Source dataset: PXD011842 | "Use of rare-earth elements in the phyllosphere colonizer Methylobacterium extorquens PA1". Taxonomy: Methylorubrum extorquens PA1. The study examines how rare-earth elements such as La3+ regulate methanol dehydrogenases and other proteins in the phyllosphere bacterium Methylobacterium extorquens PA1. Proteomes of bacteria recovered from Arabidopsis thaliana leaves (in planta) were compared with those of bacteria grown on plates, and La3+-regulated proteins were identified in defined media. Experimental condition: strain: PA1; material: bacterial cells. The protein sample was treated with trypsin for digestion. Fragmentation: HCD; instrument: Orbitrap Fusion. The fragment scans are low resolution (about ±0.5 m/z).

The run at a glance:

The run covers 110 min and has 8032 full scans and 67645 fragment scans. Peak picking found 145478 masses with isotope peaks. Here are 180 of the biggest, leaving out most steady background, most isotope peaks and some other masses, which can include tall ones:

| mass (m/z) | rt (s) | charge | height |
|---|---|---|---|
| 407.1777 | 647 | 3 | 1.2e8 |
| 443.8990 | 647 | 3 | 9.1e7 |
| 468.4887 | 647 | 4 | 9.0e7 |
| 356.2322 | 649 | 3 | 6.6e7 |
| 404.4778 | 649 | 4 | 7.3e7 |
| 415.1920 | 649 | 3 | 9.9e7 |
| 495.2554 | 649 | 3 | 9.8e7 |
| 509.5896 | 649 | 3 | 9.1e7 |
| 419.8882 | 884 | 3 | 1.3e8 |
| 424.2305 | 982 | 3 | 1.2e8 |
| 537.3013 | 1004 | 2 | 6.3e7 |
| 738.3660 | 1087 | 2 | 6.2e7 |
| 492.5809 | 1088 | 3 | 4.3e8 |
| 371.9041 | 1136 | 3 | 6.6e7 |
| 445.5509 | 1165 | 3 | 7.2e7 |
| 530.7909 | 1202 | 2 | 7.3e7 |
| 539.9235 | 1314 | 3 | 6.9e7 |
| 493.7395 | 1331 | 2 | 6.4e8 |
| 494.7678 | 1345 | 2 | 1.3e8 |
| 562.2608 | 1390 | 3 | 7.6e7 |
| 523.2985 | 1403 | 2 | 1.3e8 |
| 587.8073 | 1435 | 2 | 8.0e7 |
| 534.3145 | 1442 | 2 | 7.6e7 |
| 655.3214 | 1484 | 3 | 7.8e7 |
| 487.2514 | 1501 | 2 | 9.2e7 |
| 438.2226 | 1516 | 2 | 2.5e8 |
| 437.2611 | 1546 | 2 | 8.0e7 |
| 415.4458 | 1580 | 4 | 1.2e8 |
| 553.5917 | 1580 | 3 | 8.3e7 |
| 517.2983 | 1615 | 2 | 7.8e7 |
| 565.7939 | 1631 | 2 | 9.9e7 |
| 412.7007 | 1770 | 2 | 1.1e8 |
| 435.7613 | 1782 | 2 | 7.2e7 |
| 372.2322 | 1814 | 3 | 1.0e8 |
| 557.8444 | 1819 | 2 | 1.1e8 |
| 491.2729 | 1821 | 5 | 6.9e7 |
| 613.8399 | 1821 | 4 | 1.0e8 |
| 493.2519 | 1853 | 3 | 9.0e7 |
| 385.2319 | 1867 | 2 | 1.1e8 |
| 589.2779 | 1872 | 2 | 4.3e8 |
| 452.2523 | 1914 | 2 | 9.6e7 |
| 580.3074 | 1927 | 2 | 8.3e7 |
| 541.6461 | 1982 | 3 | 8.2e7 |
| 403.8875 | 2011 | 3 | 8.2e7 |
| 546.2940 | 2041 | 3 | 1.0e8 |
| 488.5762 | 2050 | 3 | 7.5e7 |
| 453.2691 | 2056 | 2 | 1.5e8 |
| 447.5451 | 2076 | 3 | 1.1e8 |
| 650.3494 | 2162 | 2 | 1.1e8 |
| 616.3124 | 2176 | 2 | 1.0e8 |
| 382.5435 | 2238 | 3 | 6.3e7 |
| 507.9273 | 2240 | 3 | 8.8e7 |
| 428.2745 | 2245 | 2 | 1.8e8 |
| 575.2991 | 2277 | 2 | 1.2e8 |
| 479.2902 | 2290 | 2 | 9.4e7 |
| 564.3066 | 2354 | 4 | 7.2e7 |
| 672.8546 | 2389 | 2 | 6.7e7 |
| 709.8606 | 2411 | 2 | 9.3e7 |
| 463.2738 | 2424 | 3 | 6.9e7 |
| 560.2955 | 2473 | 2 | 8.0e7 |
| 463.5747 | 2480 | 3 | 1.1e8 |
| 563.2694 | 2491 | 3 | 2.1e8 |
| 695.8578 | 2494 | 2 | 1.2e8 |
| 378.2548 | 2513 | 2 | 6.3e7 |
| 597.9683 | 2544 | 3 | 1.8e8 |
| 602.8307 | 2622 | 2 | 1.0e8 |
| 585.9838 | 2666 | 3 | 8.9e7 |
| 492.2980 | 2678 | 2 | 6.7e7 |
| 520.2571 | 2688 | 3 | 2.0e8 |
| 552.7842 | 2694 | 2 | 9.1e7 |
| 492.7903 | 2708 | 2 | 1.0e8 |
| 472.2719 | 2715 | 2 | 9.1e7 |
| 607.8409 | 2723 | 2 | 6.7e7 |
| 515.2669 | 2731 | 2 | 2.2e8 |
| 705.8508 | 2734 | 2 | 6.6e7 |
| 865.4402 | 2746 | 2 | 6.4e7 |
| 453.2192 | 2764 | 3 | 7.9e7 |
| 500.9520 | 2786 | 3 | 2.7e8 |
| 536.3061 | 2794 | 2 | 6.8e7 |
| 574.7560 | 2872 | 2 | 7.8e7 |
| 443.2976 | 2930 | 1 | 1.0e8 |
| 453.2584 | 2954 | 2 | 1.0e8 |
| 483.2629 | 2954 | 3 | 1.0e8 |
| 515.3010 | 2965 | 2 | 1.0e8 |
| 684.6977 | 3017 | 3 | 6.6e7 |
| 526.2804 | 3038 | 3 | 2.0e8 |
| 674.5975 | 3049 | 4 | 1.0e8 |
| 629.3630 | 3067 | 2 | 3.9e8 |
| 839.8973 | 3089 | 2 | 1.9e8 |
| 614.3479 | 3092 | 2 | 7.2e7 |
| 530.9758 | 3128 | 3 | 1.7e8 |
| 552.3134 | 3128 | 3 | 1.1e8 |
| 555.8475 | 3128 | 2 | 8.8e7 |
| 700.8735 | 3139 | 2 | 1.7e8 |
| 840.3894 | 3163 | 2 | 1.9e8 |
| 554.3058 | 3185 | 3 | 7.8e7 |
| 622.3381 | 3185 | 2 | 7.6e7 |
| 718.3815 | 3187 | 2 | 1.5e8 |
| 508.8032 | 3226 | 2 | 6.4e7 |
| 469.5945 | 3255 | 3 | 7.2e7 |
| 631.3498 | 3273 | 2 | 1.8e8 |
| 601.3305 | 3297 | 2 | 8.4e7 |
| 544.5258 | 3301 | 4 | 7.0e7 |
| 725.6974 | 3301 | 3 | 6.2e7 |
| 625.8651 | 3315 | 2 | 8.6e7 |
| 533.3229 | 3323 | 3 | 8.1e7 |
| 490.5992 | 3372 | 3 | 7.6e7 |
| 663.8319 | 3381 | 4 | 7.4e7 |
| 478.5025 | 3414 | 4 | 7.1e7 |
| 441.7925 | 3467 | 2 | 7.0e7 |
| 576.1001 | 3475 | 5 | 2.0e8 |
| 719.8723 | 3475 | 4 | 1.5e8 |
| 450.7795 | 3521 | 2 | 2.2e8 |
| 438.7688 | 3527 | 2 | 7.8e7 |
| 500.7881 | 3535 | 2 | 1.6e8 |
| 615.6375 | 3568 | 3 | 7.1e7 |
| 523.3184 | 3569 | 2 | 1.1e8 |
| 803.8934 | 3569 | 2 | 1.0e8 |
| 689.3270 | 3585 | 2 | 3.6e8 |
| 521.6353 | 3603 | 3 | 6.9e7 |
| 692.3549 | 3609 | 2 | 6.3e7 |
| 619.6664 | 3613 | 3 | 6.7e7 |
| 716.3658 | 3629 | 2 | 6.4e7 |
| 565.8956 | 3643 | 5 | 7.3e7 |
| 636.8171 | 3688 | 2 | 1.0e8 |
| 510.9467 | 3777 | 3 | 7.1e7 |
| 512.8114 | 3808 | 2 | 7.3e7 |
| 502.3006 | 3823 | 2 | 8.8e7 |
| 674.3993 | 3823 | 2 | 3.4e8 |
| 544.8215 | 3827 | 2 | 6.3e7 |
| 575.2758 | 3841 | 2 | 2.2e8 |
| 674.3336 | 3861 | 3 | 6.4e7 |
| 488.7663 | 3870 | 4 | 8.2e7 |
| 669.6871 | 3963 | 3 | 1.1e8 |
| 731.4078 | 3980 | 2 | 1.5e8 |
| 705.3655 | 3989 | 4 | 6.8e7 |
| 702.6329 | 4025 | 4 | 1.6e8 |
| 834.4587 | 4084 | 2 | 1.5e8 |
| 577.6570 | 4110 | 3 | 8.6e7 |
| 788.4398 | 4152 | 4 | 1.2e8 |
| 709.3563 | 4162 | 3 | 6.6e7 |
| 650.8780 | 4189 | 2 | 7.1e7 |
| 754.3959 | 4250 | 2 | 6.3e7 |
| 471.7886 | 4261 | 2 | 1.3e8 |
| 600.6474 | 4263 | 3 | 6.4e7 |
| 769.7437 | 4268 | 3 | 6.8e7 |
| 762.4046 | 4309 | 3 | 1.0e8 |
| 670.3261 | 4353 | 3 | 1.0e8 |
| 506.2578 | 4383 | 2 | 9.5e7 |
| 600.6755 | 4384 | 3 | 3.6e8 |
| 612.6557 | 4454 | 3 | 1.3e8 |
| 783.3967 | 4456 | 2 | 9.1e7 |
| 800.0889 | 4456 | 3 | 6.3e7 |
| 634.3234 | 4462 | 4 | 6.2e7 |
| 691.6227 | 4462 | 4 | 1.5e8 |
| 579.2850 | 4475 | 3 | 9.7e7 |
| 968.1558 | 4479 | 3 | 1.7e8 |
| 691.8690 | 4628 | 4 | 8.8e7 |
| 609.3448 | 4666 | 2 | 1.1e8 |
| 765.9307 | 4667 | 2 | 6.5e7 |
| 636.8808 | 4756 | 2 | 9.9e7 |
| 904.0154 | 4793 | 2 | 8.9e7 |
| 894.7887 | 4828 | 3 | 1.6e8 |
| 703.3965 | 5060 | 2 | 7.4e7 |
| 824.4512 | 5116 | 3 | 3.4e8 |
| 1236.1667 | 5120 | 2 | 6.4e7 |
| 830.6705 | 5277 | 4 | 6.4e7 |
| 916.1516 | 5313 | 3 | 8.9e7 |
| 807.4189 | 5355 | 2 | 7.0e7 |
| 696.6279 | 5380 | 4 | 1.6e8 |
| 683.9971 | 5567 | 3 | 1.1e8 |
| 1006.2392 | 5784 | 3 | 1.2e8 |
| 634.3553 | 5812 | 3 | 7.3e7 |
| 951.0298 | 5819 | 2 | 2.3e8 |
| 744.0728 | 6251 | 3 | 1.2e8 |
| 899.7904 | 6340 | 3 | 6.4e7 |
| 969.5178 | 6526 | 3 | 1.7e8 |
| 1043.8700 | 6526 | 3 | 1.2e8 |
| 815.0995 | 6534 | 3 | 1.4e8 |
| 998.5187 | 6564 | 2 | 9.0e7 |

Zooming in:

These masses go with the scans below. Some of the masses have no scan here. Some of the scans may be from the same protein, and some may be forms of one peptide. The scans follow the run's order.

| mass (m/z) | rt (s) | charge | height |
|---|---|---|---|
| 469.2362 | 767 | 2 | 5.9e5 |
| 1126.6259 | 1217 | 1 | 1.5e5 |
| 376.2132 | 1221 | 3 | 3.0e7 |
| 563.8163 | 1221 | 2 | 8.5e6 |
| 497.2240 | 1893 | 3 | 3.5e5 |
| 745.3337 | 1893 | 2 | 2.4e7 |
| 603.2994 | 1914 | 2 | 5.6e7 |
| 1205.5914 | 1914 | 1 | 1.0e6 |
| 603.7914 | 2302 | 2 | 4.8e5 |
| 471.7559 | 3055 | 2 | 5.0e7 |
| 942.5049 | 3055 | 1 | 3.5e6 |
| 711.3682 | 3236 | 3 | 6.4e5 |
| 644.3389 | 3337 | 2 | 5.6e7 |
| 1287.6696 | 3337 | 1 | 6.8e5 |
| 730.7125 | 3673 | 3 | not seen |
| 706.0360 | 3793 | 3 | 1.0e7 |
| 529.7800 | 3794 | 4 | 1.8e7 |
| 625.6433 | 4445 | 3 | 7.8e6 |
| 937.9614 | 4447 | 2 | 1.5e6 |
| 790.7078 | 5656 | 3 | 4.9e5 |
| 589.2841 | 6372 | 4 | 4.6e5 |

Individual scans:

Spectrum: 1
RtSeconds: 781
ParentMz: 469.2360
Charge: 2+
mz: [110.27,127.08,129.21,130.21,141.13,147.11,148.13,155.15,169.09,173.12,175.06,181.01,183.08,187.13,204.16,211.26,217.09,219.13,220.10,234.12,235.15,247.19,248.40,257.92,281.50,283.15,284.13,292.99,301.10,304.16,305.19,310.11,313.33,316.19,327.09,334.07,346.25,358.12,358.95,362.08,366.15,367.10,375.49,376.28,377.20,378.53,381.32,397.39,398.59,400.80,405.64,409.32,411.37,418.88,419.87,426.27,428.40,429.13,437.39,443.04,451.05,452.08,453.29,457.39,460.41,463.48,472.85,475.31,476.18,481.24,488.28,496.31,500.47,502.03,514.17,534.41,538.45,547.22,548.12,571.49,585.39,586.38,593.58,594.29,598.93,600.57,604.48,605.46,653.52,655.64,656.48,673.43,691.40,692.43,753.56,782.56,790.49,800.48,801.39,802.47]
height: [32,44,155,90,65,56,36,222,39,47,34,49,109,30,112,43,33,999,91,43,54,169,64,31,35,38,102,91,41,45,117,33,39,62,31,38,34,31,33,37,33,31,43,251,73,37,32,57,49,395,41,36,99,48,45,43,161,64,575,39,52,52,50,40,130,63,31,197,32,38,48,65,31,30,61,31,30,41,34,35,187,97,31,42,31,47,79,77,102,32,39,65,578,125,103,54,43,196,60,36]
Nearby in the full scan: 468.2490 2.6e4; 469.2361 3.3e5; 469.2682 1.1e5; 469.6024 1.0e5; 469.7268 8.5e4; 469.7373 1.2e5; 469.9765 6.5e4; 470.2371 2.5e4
Possible peptides:
  M(+15.99)VSEVATGK 99%
What each peak is:
ion	m/z
y1-H2O	129.21
y1	147.11
y2-NH3	187.13
y2	204.16
a2	219.13
b2	247.19
y3	305.19
b3-H2O	316.19
y4	376.28
y4 iso1	377.20
parent-H2O++	460.41
y5	475.31
y5 iso1	476.18
y7-H2O	673.43
y7	691.40
y7 iso1	692.43
y8	790.49

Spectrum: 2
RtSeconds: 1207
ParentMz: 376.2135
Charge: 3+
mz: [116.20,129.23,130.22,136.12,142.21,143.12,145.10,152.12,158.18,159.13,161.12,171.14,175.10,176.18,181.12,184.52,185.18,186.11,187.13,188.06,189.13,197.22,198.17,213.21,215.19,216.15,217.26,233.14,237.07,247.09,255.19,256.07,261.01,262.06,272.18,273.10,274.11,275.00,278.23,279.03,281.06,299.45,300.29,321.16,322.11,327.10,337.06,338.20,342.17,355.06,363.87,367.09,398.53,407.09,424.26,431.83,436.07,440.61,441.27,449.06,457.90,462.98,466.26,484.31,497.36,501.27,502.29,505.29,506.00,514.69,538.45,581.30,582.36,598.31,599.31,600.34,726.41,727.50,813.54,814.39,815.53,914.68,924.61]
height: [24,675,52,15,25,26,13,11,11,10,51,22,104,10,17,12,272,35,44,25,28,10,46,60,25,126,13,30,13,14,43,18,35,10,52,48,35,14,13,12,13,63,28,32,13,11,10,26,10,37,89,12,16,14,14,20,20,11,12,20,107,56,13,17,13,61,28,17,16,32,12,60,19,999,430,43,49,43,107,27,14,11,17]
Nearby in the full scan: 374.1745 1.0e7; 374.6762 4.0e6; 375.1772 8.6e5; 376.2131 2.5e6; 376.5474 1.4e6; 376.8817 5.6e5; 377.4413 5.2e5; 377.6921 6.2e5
Possible peptides:
  VLTSKPYYR 99%
What each peak is:
ion	m/z
y1	175.10
a2	185.18
b2	213.21
y2-NH3	321.16
y2	338.20
y5++	363.87
y7++	457.90
y3	501.27
y3 iso1	502.29
y4-NH3	581.30
y4-NH3 iso1	582.36
y4	598.31
y4 iso1	599.31
y5	726.41
y6	813.54
y6 iso1	814.39

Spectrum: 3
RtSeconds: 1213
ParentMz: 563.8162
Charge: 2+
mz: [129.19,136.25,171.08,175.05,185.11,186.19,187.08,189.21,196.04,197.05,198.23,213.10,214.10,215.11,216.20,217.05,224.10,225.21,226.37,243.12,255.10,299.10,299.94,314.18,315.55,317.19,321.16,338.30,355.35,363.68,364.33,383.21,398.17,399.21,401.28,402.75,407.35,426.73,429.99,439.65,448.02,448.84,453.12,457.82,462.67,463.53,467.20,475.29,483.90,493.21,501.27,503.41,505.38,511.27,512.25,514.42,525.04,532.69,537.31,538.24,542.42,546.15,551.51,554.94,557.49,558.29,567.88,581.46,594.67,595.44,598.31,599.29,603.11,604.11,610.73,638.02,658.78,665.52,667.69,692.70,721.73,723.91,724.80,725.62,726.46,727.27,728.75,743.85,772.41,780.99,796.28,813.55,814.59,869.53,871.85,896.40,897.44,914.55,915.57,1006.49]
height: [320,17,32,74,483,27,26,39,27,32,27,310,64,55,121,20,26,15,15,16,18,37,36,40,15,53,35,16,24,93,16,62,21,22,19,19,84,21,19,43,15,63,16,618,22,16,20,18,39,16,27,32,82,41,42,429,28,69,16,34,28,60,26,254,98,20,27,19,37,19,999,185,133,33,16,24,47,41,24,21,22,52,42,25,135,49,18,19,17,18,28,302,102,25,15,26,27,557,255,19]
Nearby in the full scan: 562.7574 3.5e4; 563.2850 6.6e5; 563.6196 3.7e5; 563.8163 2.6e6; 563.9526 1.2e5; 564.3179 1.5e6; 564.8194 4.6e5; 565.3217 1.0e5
The same neutral mass as scan 2, at another charge and at about the same time. Recurring here: that scan's b2, y1, y3, y4, y5, y5++, y6 and y7++.
Possible peptides:
  VLTSKPYYR 99%
What each peak is:
ion	m/z
y1	175.05
a2	185.11
b2	213.10
b3	314.18
y2-NH3	321.16
y5++	363.68
b4-H2O	383.21
y6++	407.35
y7++	457.82
y3	501.27
y8-H2O++	505.38
b5-H2O	511.27
b5-NH3	512.25
y8++	514.42
parent-H2O++	554.94
y4	598.31
y4 iso1	599.29
y5	726.46
y5 iso1	727.27
y6	813.55
y6 iso1	814.59
y7-H2O	896.40
y7-NH3	897.44
y7	914.55
y7 iso1	915.57

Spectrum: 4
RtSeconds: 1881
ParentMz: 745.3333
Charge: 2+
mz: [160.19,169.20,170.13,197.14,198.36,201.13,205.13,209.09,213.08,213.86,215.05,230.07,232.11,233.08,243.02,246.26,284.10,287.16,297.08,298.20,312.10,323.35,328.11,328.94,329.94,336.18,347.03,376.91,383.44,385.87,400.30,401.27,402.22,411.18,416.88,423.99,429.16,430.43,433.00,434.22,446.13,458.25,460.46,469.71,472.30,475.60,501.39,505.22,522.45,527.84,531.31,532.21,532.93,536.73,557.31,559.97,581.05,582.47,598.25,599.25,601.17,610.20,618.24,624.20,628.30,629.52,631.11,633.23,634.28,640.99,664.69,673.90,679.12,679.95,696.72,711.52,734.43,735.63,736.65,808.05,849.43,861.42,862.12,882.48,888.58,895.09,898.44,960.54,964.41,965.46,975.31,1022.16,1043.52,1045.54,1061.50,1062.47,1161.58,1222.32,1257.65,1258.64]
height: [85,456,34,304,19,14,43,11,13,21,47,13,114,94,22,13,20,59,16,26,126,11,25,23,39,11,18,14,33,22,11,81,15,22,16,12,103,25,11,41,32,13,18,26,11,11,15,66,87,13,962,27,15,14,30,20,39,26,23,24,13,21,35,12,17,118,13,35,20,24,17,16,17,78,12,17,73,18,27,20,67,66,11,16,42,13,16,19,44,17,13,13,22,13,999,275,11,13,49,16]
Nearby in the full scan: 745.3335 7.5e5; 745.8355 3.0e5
Possible peptides:
  MTPVPDDTQASDGR 99%
What each peak is:
ion	m/z
a2	205.13
y2	232.11
b2	233.08
b3-H2O	312.10
a4	401.27
b4-H2O	411.18
b4	429.16
y4	434.22
y5	505.22
y10-H2O++	522.45
y10++	531.31
y12++	629.52
y6	633.23
y13++	679.95
y7	734.43
y8	849.43
y9	964.41
y9 iso1	965.46
y10-H2O	1043.52
y10	1061.50
y10 iso1	1062.47
y12	1257.65

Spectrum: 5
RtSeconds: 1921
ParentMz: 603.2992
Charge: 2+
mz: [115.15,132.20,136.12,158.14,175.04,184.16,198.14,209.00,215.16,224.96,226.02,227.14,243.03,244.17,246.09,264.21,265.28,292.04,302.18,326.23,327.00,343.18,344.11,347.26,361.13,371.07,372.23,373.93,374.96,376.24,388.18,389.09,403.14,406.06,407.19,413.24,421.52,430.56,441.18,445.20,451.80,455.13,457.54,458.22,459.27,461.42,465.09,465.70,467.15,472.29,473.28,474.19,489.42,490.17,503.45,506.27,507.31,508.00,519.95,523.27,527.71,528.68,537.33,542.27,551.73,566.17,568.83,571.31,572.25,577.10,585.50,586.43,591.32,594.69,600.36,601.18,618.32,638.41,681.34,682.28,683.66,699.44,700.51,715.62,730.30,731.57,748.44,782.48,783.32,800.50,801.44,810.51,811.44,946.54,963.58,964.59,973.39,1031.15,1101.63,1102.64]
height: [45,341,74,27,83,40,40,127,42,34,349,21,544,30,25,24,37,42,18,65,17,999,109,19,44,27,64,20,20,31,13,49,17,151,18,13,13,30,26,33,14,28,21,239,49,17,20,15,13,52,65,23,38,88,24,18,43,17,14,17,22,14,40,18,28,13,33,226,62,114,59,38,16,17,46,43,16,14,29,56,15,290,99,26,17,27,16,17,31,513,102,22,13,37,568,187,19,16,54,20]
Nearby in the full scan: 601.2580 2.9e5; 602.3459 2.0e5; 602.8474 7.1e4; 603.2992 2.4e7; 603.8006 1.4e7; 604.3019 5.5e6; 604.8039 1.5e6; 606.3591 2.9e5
Possible peptides:
  NQYTQIDPAR 99%
What each peak is:
ion	m/z
immonium Y	136.12
y1-NH3	158.14
y1	175.04
a2	215.16
b2-H2O	224.96
b2-NH3	226.02
b2	243.03
y2	246.09
y3-NH3	326.23
y3	343.18
b3-NH3	389.09
b3	406.06
b3 iso1	407.19
y4-NH3	441.18
y4	458.22
y4 iso1	459.27
b4-NH3	490.17
b4	507.31
y5	571.31
y5 iso1	572.25
y6-H2O	681.34
y6-NH3	682.28
y6	699.44
y6 iso1	700.51
y7-NH3	783.32
y7	800.50
y7 iso1	801.44
y8-NH3	946.54
y8	963.58
y8 iso1	964.59

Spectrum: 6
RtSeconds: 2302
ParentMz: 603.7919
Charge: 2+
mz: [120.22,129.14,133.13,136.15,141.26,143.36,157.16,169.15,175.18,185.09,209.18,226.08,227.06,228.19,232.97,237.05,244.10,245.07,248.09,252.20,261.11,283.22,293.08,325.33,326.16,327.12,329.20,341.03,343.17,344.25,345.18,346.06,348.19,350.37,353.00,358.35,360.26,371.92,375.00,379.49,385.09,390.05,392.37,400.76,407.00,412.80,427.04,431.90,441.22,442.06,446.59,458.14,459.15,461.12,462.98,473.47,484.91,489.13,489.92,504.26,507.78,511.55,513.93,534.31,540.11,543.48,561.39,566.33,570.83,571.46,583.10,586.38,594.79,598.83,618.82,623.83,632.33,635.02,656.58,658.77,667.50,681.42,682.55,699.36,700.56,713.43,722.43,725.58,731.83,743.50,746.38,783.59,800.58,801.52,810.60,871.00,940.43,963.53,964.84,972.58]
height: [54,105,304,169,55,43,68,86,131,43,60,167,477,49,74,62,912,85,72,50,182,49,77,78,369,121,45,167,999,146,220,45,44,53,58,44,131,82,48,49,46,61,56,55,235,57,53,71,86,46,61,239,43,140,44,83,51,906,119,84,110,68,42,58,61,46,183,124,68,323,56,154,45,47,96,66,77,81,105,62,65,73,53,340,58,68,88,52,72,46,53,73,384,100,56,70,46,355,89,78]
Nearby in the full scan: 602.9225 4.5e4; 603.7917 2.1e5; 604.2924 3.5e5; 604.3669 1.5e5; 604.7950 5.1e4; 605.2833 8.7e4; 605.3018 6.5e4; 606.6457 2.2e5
Compared with scan 5, the neutral mass is about 0.99 Da heavier. The peaks in common include scan 5's y1, y3, y4, y5, y6, y7 and y8.
Possible peptides:
  N(+0.98)QYTQIDPAR 80%
  NQ(+0.98)YTQIDPAR 15%
Same sequence; the site is what is uncertain.
What each peak is for the leading candidate:
ion	m/z
immonium Y	136.15
y1-H2O	157.16
y1	175.18
b2-H2O	226.08
b2-NH3	227.06
b2	244.10
y3-NH3	326.16
y3	343.17
b3-NH3	390.05
b3	407.00
y4-NH3	441.22
y4	458.14
y4 iso1	459.15
y5	571.46
y6-H2O	681.42
y6	699.36
y7	800.58
y7 iso1	801.52
y8	963.53

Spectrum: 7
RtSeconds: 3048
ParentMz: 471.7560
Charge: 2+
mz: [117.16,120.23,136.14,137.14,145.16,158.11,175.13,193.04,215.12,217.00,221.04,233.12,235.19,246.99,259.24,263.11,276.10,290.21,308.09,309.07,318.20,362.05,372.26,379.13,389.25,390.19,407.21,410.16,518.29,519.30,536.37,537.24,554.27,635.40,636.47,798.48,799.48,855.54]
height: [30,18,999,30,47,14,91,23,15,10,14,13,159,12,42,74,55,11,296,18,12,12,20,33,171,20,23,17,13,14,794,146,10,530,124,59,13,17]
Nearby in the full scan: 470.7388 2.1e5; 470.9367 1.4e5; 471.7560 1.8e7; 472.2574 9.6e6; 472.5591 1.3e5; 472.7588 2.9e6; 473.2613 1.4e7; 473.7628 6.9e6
Possible peptides:
  SGYVFLTR 99%
What each peak is:
ion	m/z
a2	117.16
immonium Y	136.14
b2	145.16
y1	175.13
y2-NH3	259.24
y2	276.10
b3	308.09
y3-NH3	372.26
a4	379.13
y3	389.25
b4	407.21
y4	536.37
y4 iso1	537.24
b5	554.27
y5	635.40
y5 iso1	636.47
y6	798.48
y6 iso1	799.48

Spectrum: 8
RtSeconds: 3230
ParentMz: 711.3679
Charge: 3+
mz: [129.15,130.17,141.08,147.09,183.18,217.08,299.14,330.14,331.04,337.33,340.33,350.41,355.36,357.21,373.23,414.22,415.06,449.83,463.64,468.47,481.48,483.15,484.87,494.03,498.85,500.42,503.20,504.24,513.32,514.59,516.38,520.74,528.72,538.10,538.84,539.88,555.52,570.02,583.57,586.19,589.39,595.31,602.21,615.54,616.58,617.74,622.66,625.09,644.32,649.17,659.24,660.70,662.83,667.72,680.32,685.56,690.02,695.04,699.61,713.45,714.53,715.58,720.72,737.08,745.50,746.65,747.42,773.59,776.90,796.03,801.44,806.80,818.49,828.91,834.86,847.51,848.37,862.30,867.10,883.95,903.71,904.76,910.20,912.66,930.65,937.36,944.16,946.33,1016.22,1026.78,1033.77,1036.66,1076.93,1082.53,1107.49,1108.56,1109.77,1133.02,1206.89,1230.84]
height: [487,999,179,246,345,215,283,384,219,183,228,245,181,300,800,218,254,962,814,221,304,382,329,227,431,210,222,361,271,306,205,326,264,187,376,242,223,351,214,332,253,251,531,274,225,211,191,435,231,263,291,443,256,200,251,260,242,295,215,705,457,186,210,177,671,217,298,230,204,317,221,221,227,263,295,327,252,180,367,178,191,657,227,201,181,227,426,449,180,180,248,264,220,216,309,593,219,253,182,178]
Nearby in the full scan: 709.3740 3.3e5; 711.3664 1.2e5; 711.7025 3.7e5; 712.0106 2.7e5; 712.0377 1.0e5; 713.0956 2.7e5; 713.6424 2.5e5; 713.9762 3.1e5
Possible peptides:
  LKDVSHM(+15.99)VVGFGTPGEAMLK 99%
What each peak is:
ion	m/z
y1-H2O	129.15
y1	147.09
b3	357.21
y3-H2O or y7++	373.23
b7++	414.22
b8++ or b13+++	463.64
b9++	513.32
b11++	615.54
b12++ or y13-H2O++	644.32
b6	680.32
y7	745.50
y7 iso1	746.65
y18++	946.33
b10	1082.53
y11	1107.49

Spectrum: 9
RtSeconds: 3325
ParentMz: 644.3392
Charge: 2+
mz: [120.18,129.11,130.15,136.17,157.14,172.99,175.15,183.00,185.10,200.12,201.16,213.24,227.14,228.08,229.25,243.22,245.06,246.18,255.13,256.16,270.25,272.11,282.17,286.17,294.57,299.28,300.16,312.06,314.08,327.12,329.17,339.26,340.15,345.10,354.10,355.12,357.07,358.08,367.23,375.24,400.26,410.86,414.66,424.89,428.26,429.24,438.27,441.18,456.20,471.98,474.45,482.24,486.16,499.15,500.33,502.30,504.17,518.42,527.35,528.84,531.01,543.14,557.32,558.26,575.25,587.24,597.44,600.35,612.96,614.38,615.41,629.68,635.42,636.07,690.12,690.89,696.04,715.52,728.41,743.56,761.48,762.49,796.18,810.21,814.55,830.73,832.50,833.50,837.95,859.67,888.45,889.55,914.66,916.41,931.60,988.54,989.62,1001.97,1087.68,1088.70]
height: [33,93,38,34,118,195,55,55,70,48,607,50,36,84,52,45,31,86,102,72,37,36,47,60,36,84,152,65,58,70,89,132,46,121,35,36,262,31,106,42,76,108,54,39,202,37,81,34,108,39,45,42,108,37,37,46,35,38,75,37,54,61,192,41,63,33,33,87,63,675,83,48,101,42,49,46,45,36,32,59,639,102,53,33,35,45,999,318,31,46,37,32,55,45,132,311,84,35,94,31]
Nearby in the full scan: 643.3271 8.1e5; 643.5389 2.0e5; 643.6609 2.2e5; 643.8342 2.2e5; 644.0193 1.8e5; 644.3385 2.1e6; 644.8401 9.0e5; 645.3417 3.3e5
Possible peptides:
  AEVGVAFGPDVAR 99%
What each peak is:
ion	m/z
immonium F	120.18
y1-H2O	157.14
a2	172.99
y1	175.15
b2	201.16
y2	246.18
a3	272.11
b3-H2O	282.17
b3	300.16
a4	329.17
b4-H2O	339.26
b4	357.07
b4 iso1	358.08
a5	428.26
b5-H2O	438.27
b5	456.20
b6	527.35
y5	557.32
y5 iso1	558.26
y6	614.38
y6 iso1	615.41
parent-H2O++	635.42
y7	761.48
y7 iso1	762.49
y8-H2O	814.55
y8	832.50
y8 iso1	833.50
y9	931.60
y10	988.54
y10 iso1	989.62
y11	1087.68
y11 iso1	1088.70

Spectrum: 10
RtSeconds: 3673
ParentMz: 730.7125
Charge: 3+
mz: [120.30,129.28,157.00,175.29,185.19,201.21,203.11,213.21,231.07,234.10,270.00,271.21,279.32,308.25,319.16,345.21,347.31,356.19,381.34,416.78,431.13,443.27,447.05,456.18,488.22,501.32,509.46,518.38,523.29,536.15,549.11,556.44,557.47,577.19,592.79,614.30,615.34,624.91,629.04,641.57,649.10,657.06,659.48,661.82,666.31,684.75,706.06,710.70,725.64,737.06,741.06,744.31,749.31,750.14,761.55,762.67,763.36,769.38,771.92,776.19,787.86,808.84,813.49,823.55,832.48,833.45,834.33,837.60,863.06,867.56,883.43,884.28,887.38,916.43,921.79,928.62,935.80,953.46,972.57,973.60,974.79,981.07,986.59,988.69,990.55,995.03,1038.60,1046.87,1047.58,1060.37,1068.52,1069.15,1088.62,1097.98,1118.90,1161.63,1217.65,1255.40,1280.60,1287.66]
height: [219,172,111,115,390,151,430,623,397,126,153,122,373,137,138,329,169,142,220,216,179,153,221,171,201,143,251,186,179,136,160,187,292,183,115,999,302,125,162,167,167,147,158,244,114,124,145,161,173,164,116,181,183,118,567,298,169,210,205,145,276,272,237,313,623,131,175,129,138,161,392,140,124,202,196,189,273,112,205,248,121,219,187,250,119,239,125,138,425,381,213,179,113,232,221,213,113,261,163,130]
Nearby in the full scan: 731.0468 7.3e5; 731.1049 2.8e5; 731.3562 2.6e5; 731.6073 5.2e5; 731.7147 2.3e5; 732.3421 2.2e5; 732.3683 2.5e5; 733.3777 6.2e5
Relative to scan 9, this peptide measures about 902.45 Da heavier. The peaks in common include that scan's y1, y5, y6, y7, y8 and y10.
Possible peptides:
  MVSEVATGKAEVGVAFGPDVAR 99%
What each peak is:
ion	m/z
immonium F	120.30
y1	175.29
a2	203.11
b2-H2O	213.21
b2	231.07
y5++	279.32
y3	345.21
y5	557.47
y6	614.30
y6 iso1	615.34
y15++	737.06
y7	761.55
y7 iso1	762.67
y8	832.48
y8 iso1	833.45
y10	988.69
y13	1287.66

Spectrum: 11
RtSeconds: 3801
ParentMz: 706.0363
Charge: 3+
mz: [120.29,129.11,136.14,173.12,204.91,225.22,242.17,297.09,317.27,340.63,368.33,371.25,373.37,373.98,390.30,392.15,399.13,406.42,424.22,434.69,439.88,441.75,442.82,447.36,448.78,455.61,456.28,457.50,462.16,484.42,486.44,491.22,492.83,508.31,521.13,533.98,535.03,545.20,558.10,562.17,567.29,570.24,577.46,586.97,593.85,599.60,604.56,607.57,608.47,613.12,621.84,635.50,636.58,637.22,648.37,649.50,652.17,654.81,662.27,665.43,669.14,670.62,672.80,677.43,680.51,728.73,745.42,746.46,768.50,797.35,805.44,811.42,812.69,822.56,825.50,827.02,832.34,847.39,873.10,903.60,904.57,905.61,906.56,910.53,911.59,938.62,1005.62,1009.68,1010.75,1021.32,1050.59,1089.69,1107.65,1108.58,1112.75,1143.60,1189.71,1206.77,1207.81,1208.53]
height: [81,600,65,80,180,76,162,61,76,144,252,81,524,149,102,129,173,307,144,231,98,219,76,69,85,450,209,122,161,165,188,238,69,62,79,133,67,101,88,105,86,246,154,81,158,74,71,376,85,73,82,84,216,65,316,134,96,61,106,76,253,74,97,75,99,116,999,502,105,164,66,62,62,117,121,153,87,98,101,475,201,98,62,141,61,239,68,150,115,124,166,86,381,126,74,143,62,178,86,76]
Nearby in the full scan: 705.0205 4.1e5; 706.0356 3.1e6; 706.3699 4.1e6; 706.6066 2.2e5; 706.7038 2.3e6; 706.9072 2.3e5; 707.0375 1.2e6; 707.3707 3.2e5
Relative to scan 8, the neutral mass is about 15.99 Da lighter. Recurring here: scan 8's b6, y7 and y11. Shifted by that mass, divided by the ion's charge: that scan's b7++ to 406.42, b11++ to 607.57.
Possible peptides:
  LKDVSHMVVGFGTPGEAMLK 99%
What each peak is:
ion	m/z
y1-H2O	129.11
b2-NH3	225.22
b2 or y2-H2O	242.17
y7++ or y3-H2O	373.37
b7++	406.42
b8++	455.61
b10++	533.98
b11++	607.57
y6	648.37
y6 iso1	649.50
b13-H2O++	677.43
b6	680.51
y7	745.42
y7 iso1	746.46
b7	811.42
y9	903.60
y9 iso1	904.57
b8	910.53
b8 iso1	911.59
b9	1009.68
b9 iso1	1010.75
y10	1050.59
y11	1107.65
y11 iso1	1108.58
y12-NH3	1189.71
y12	1206.77
y12 iso1	1207.81

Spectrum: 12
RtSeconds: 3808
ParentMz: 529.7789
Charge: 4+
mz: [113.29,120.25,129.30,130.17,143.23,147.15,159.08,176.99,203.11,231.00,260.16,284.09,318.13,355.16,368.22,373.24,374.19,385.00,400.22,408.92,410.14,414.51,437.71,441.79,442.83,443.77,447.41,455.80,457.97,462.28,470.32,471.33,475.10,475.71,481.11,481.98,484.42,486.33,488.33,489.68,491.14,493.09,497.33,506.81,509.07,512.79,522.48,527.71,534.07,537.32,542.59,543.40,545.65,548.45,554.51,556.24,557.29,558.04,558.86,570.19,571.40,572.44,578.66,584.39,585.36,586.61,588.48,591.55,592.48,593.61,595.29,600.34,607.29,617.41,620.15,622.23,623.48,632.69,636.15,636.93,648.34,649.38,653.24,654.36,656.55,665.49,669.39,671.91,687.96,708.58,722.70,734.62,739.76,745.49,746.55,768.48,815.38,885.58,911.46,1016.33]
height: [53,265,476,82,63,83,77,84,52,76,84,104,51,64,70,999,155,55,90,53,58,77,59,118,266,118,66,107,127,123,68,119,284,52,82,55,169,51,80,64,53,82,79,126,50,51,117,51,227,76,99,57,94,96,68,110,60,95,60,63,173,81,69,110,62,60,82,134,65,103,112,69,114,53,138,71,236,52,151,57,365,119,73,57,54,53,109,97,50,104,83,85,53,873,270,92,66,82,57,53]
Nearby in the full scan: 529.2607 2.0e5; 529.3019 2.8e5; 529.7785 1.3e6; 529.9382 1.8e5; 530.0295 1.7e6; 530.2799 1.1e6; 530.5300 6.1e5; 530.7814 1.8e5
The same neutral mass as scan 11, in a different charge state and at about the same time. Shared peaks include scan 11's b8++, b10++, b11++, y6 and y7.
Possible peptides:
  LKDVSHMVVGFGTPGEAMLK 99%
What each peak is:
ion	m/z
immonium F	120.25
y1-H2O	129.30
y1	147.15
y2	260.16
y3-H2O or y7++	373.24
b8++	455.80
y4	462.28
b10++	534.07
y5	591.55
y5 iso1	592.48
b11++	607.29
b12++	636.15
y6	648.34
y6 iso1	649.38
y7	745.49
y7 iso1	746.55
y9-H2O	885.58

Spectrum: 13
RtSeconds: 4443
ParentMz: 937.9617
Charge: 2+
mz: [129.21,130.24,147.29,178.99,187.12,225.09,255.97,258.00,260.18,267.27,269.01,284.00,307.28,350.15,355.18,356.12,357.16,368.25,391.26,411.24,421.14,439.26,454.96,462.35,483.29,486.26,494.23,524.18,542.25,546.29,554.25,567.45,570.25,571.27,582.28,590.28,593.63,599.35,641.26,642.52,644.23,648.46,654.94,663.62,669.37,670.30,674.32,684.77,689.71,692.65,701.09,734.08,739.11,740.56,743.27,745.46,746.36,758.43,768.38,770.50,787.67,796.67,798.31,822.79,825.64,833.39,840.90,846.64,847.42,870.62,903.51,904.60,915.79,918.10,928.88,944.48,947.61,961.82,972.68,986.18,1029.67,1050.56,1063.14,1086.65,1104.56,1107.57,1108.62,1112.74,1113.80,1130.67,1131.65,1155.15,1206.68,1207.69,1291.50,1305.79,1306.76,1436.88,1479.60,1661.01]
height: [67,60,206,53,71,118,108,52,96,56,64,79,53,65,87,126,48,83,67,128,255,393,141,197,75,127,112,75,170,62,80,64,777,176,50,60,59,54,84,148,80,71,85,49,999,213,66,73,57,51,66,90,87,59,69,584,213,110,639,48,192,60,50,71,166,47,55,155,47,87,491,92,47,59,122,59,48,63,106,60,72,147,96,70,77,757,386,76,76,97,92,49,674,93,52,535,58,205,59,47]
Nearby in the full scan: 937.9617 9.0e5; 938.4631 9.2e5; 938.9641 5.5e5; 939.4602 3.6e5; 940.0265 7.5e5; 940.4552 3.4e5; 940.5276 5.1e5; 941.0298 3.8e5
Compared with scan 12, this peptide measures about 241.18 Da lighter. The peaks in common include that scan's y1, y2, y4, y6 and y7.
Possible peptides:
  DVSHMVVGFGTPGEAMLK 99%
What each peak is:
ion	m/z
y1-H2O	129.21
y1	147.29
a2	187.12
y2	260.18
y3	391.26
a4	411.24
b4-H2O	421.14
b4	439.26
y4	462.35
a5	542.25
b5	570.25
b5 iso1	571.27
y6	648.46
b6	669.37
b6 iso1	670.30
a7	740.56
y7	745.46
y7 iso1	746.36
b7	768.38
y15++	787.67
b8	825.64
y8	846.64
y9	903.51
y9 iso1	904.60
parent-H2O++	928.88
b10	1029.67
y10	1050.56
y11	1107.57
y11 iso1	1108.62
b11	1130.67
y12	1206.68
y12 iso1	1207.69
y13	1305.79
y13 iso1	1306.76
y14	1436.88
y16	1661.01

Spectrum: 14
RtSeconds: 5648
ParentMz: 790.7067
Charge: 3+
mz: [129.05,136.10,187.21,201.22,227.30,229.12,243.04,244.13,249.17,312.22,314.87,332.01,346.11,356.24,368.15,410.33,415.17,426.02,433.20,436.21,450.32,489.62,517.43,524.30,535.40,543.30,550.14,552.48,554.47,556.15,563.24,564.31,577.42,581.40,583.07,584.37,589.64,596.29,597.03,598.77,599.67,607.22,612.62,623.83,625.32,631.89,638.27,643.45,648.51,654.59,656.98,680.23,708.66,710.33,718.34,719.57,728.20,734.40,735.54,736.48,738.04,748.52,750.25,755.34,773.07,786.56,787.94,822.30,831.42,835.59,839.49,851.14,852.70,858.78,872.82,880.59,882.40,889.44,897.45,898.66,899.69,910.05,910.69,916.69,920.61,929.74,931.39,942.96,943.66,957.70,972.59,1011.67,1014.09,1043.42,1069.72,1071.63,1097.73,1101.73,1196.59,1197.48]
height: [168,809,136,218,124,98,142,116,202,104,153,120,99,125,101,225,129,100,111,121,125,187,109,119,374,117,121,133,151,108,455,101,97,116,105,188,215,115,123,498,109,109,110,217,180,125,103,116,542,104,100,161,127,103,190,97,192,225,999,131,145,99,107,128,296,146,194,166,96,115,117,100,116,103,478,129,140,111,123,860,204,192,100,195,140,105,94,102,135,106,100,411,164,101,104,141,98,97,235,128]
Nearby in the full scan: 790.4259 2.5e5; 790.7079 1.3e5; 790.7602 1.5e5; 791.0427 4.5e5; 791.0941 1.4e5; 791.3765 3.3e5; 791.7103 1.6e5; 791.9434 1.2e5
Possible peptides:
  DIGRYEEDM(+15.99)AYLYSLVNFR 99%
What each peak is:
ion	m/z
immonium Y	136.10
a2	201.22
b2	229.12
y4	535.40
b9++	563.24
a5	577.42
b10++	598.77
y5	648.51
b6	734.40
y6	735.54
y6 iso1	736.48
y7-H2O	880.59
y7	898.66
y7 iso1	899.69
y8	1011.67
y17++	1071.63
b10	1196.59
b10 iso1	1197.48

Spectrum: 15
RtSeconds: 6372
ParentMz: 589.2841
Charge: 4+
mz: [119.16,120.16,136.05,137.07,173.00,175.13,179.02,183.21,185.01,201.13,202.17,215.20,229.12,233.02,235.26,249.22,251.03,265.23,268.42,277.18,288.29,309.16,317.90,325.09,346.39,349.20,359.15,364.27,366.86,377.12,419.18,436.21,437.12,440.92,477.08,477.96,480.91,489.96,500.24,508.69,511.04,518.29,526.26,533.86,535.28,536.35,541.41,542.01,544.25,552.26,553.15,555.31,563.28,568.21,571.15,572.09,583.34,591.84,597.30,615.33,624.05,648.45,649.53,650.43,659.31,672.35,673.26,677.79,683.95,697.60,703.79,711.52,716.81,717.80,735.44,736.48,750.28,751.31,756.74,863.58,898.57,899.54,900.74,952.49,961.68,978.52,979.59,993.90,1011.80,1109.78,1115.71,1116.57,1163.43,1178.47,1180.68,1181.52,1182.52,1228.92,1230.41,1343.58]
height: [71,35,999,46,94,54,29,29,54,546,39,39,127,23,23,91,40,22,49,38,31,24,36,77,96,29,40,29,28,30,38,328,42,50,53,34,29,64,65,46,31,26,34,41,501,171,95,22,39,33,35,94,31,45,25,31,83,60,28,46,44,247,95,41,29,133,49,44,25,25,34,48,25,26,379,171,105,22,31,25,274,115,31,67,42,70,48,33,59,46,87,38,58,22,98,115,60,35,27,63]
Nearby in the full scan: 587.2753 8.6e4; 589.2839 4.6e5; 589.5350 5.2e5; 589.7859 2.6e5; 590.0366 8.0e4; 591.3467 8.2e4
Relative to scan 14, the neutral mass is about 15.99 Da lighter. Shared peaks include scan 14's b2, y4, y5, y6 and y7. Shifted by that mass, divided by the ion's charge: scan 14's b9++ to 555.31, b10 to 1180.68.
Possible peptides:
  DIGRYEEDMAYLYSLVNFR 99%
What each peak is:
ion	m/z
immonium Y	136.05
y1	175.13
a2	201.13
b2	229.12
y3	436.21
y3 iso1	437.12
y4-NH3	518.29
y4	535.28
y4 iso1	536.35
b9++	555.31
y5	648.45
y5 iso1	649.53
b11++	672.35
y6	735.44
y6 iso1	736.48
y7	898.57
y7 iso1	899.54
b8	978.52
b8 iso1	979.59
b10	1180.68
b11	1343.58

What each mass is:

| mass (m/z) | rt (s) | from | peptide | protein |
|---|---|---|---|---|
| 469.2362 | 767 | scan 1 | M(+15.99)VSEVATGK | mxaJ |
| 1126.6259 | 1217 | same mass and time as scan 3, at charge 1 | VLTSKPYYR | mxaJ |
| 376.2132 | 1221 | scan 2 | VLTSKPYYR | mxaJ |
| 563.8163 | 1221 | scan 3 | VLTSKPYYR | mxaJ |
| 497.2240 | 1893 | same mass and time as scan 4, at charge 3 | MTPVPDDTQASDGR | mxaJ |
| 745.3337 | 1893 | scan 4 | MTPVPDDTQASDGR | mxaJ |
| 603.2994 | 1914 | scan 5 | NQYTQIDPAR | mxaJ |
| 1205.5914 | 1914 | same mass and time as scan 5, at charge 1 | NQYTQIDPAR | mxaJ |
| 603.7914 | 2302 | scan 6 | N(+0.98)QYTQIDPAR (site uncertain) | mxaJ |
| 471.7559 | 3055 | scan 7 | SGYVFLTR | mxaJ |
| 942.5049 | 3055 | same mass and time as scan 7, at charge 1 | SGYVFLTR | mxaJ |
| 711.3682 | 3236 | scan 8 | LKDVSHM(+15.99)VVGFGTPGEAMLK | mxaJ |
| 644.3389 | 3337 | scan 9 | AEVGVAFGPDVAR | mxaJ |
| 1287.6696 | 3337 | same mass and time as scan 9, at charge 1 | AEVGVAFGPDVAR | mxaJ |
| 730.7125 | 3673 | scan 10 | MVSEVATGKAEVGVAFGPDVAR | mxaJ |
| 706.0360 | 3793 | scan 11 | LKDVSHMVVGFGTPGEAMLK | mxaJ |
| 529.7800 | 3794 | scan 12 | LKDVSHMVVGFGTPGEAMLK | mxaJ |
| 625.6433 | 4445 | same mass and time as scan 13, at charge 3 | DVSHMVVGFGTPGEAMLK | mxaJ |
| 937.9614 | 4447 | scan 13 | DVSHMVVGFGTPGEAMLK | mxaJ |
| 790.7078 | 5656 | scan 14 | DIGRYEEDM(+15.99)AYLYSLVNFR | mxaJ |
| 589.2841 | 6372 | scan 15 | DIGRYEEDMAYLYSLVNFR | mxaJ |

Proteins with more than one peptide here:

- Scans 1, 2, 3, 4, 5, 6, 7, 8, 9, 10, 11, 12, 13, 14 and 15: 10 peptides of Methanol oxidation protein MxaJ (mxaJ, A0A2N9AKP6, Methylorubrum extorquens). These scans cover residues 122-138, 153-191, 195-226 and 237-250 of its 300 residues.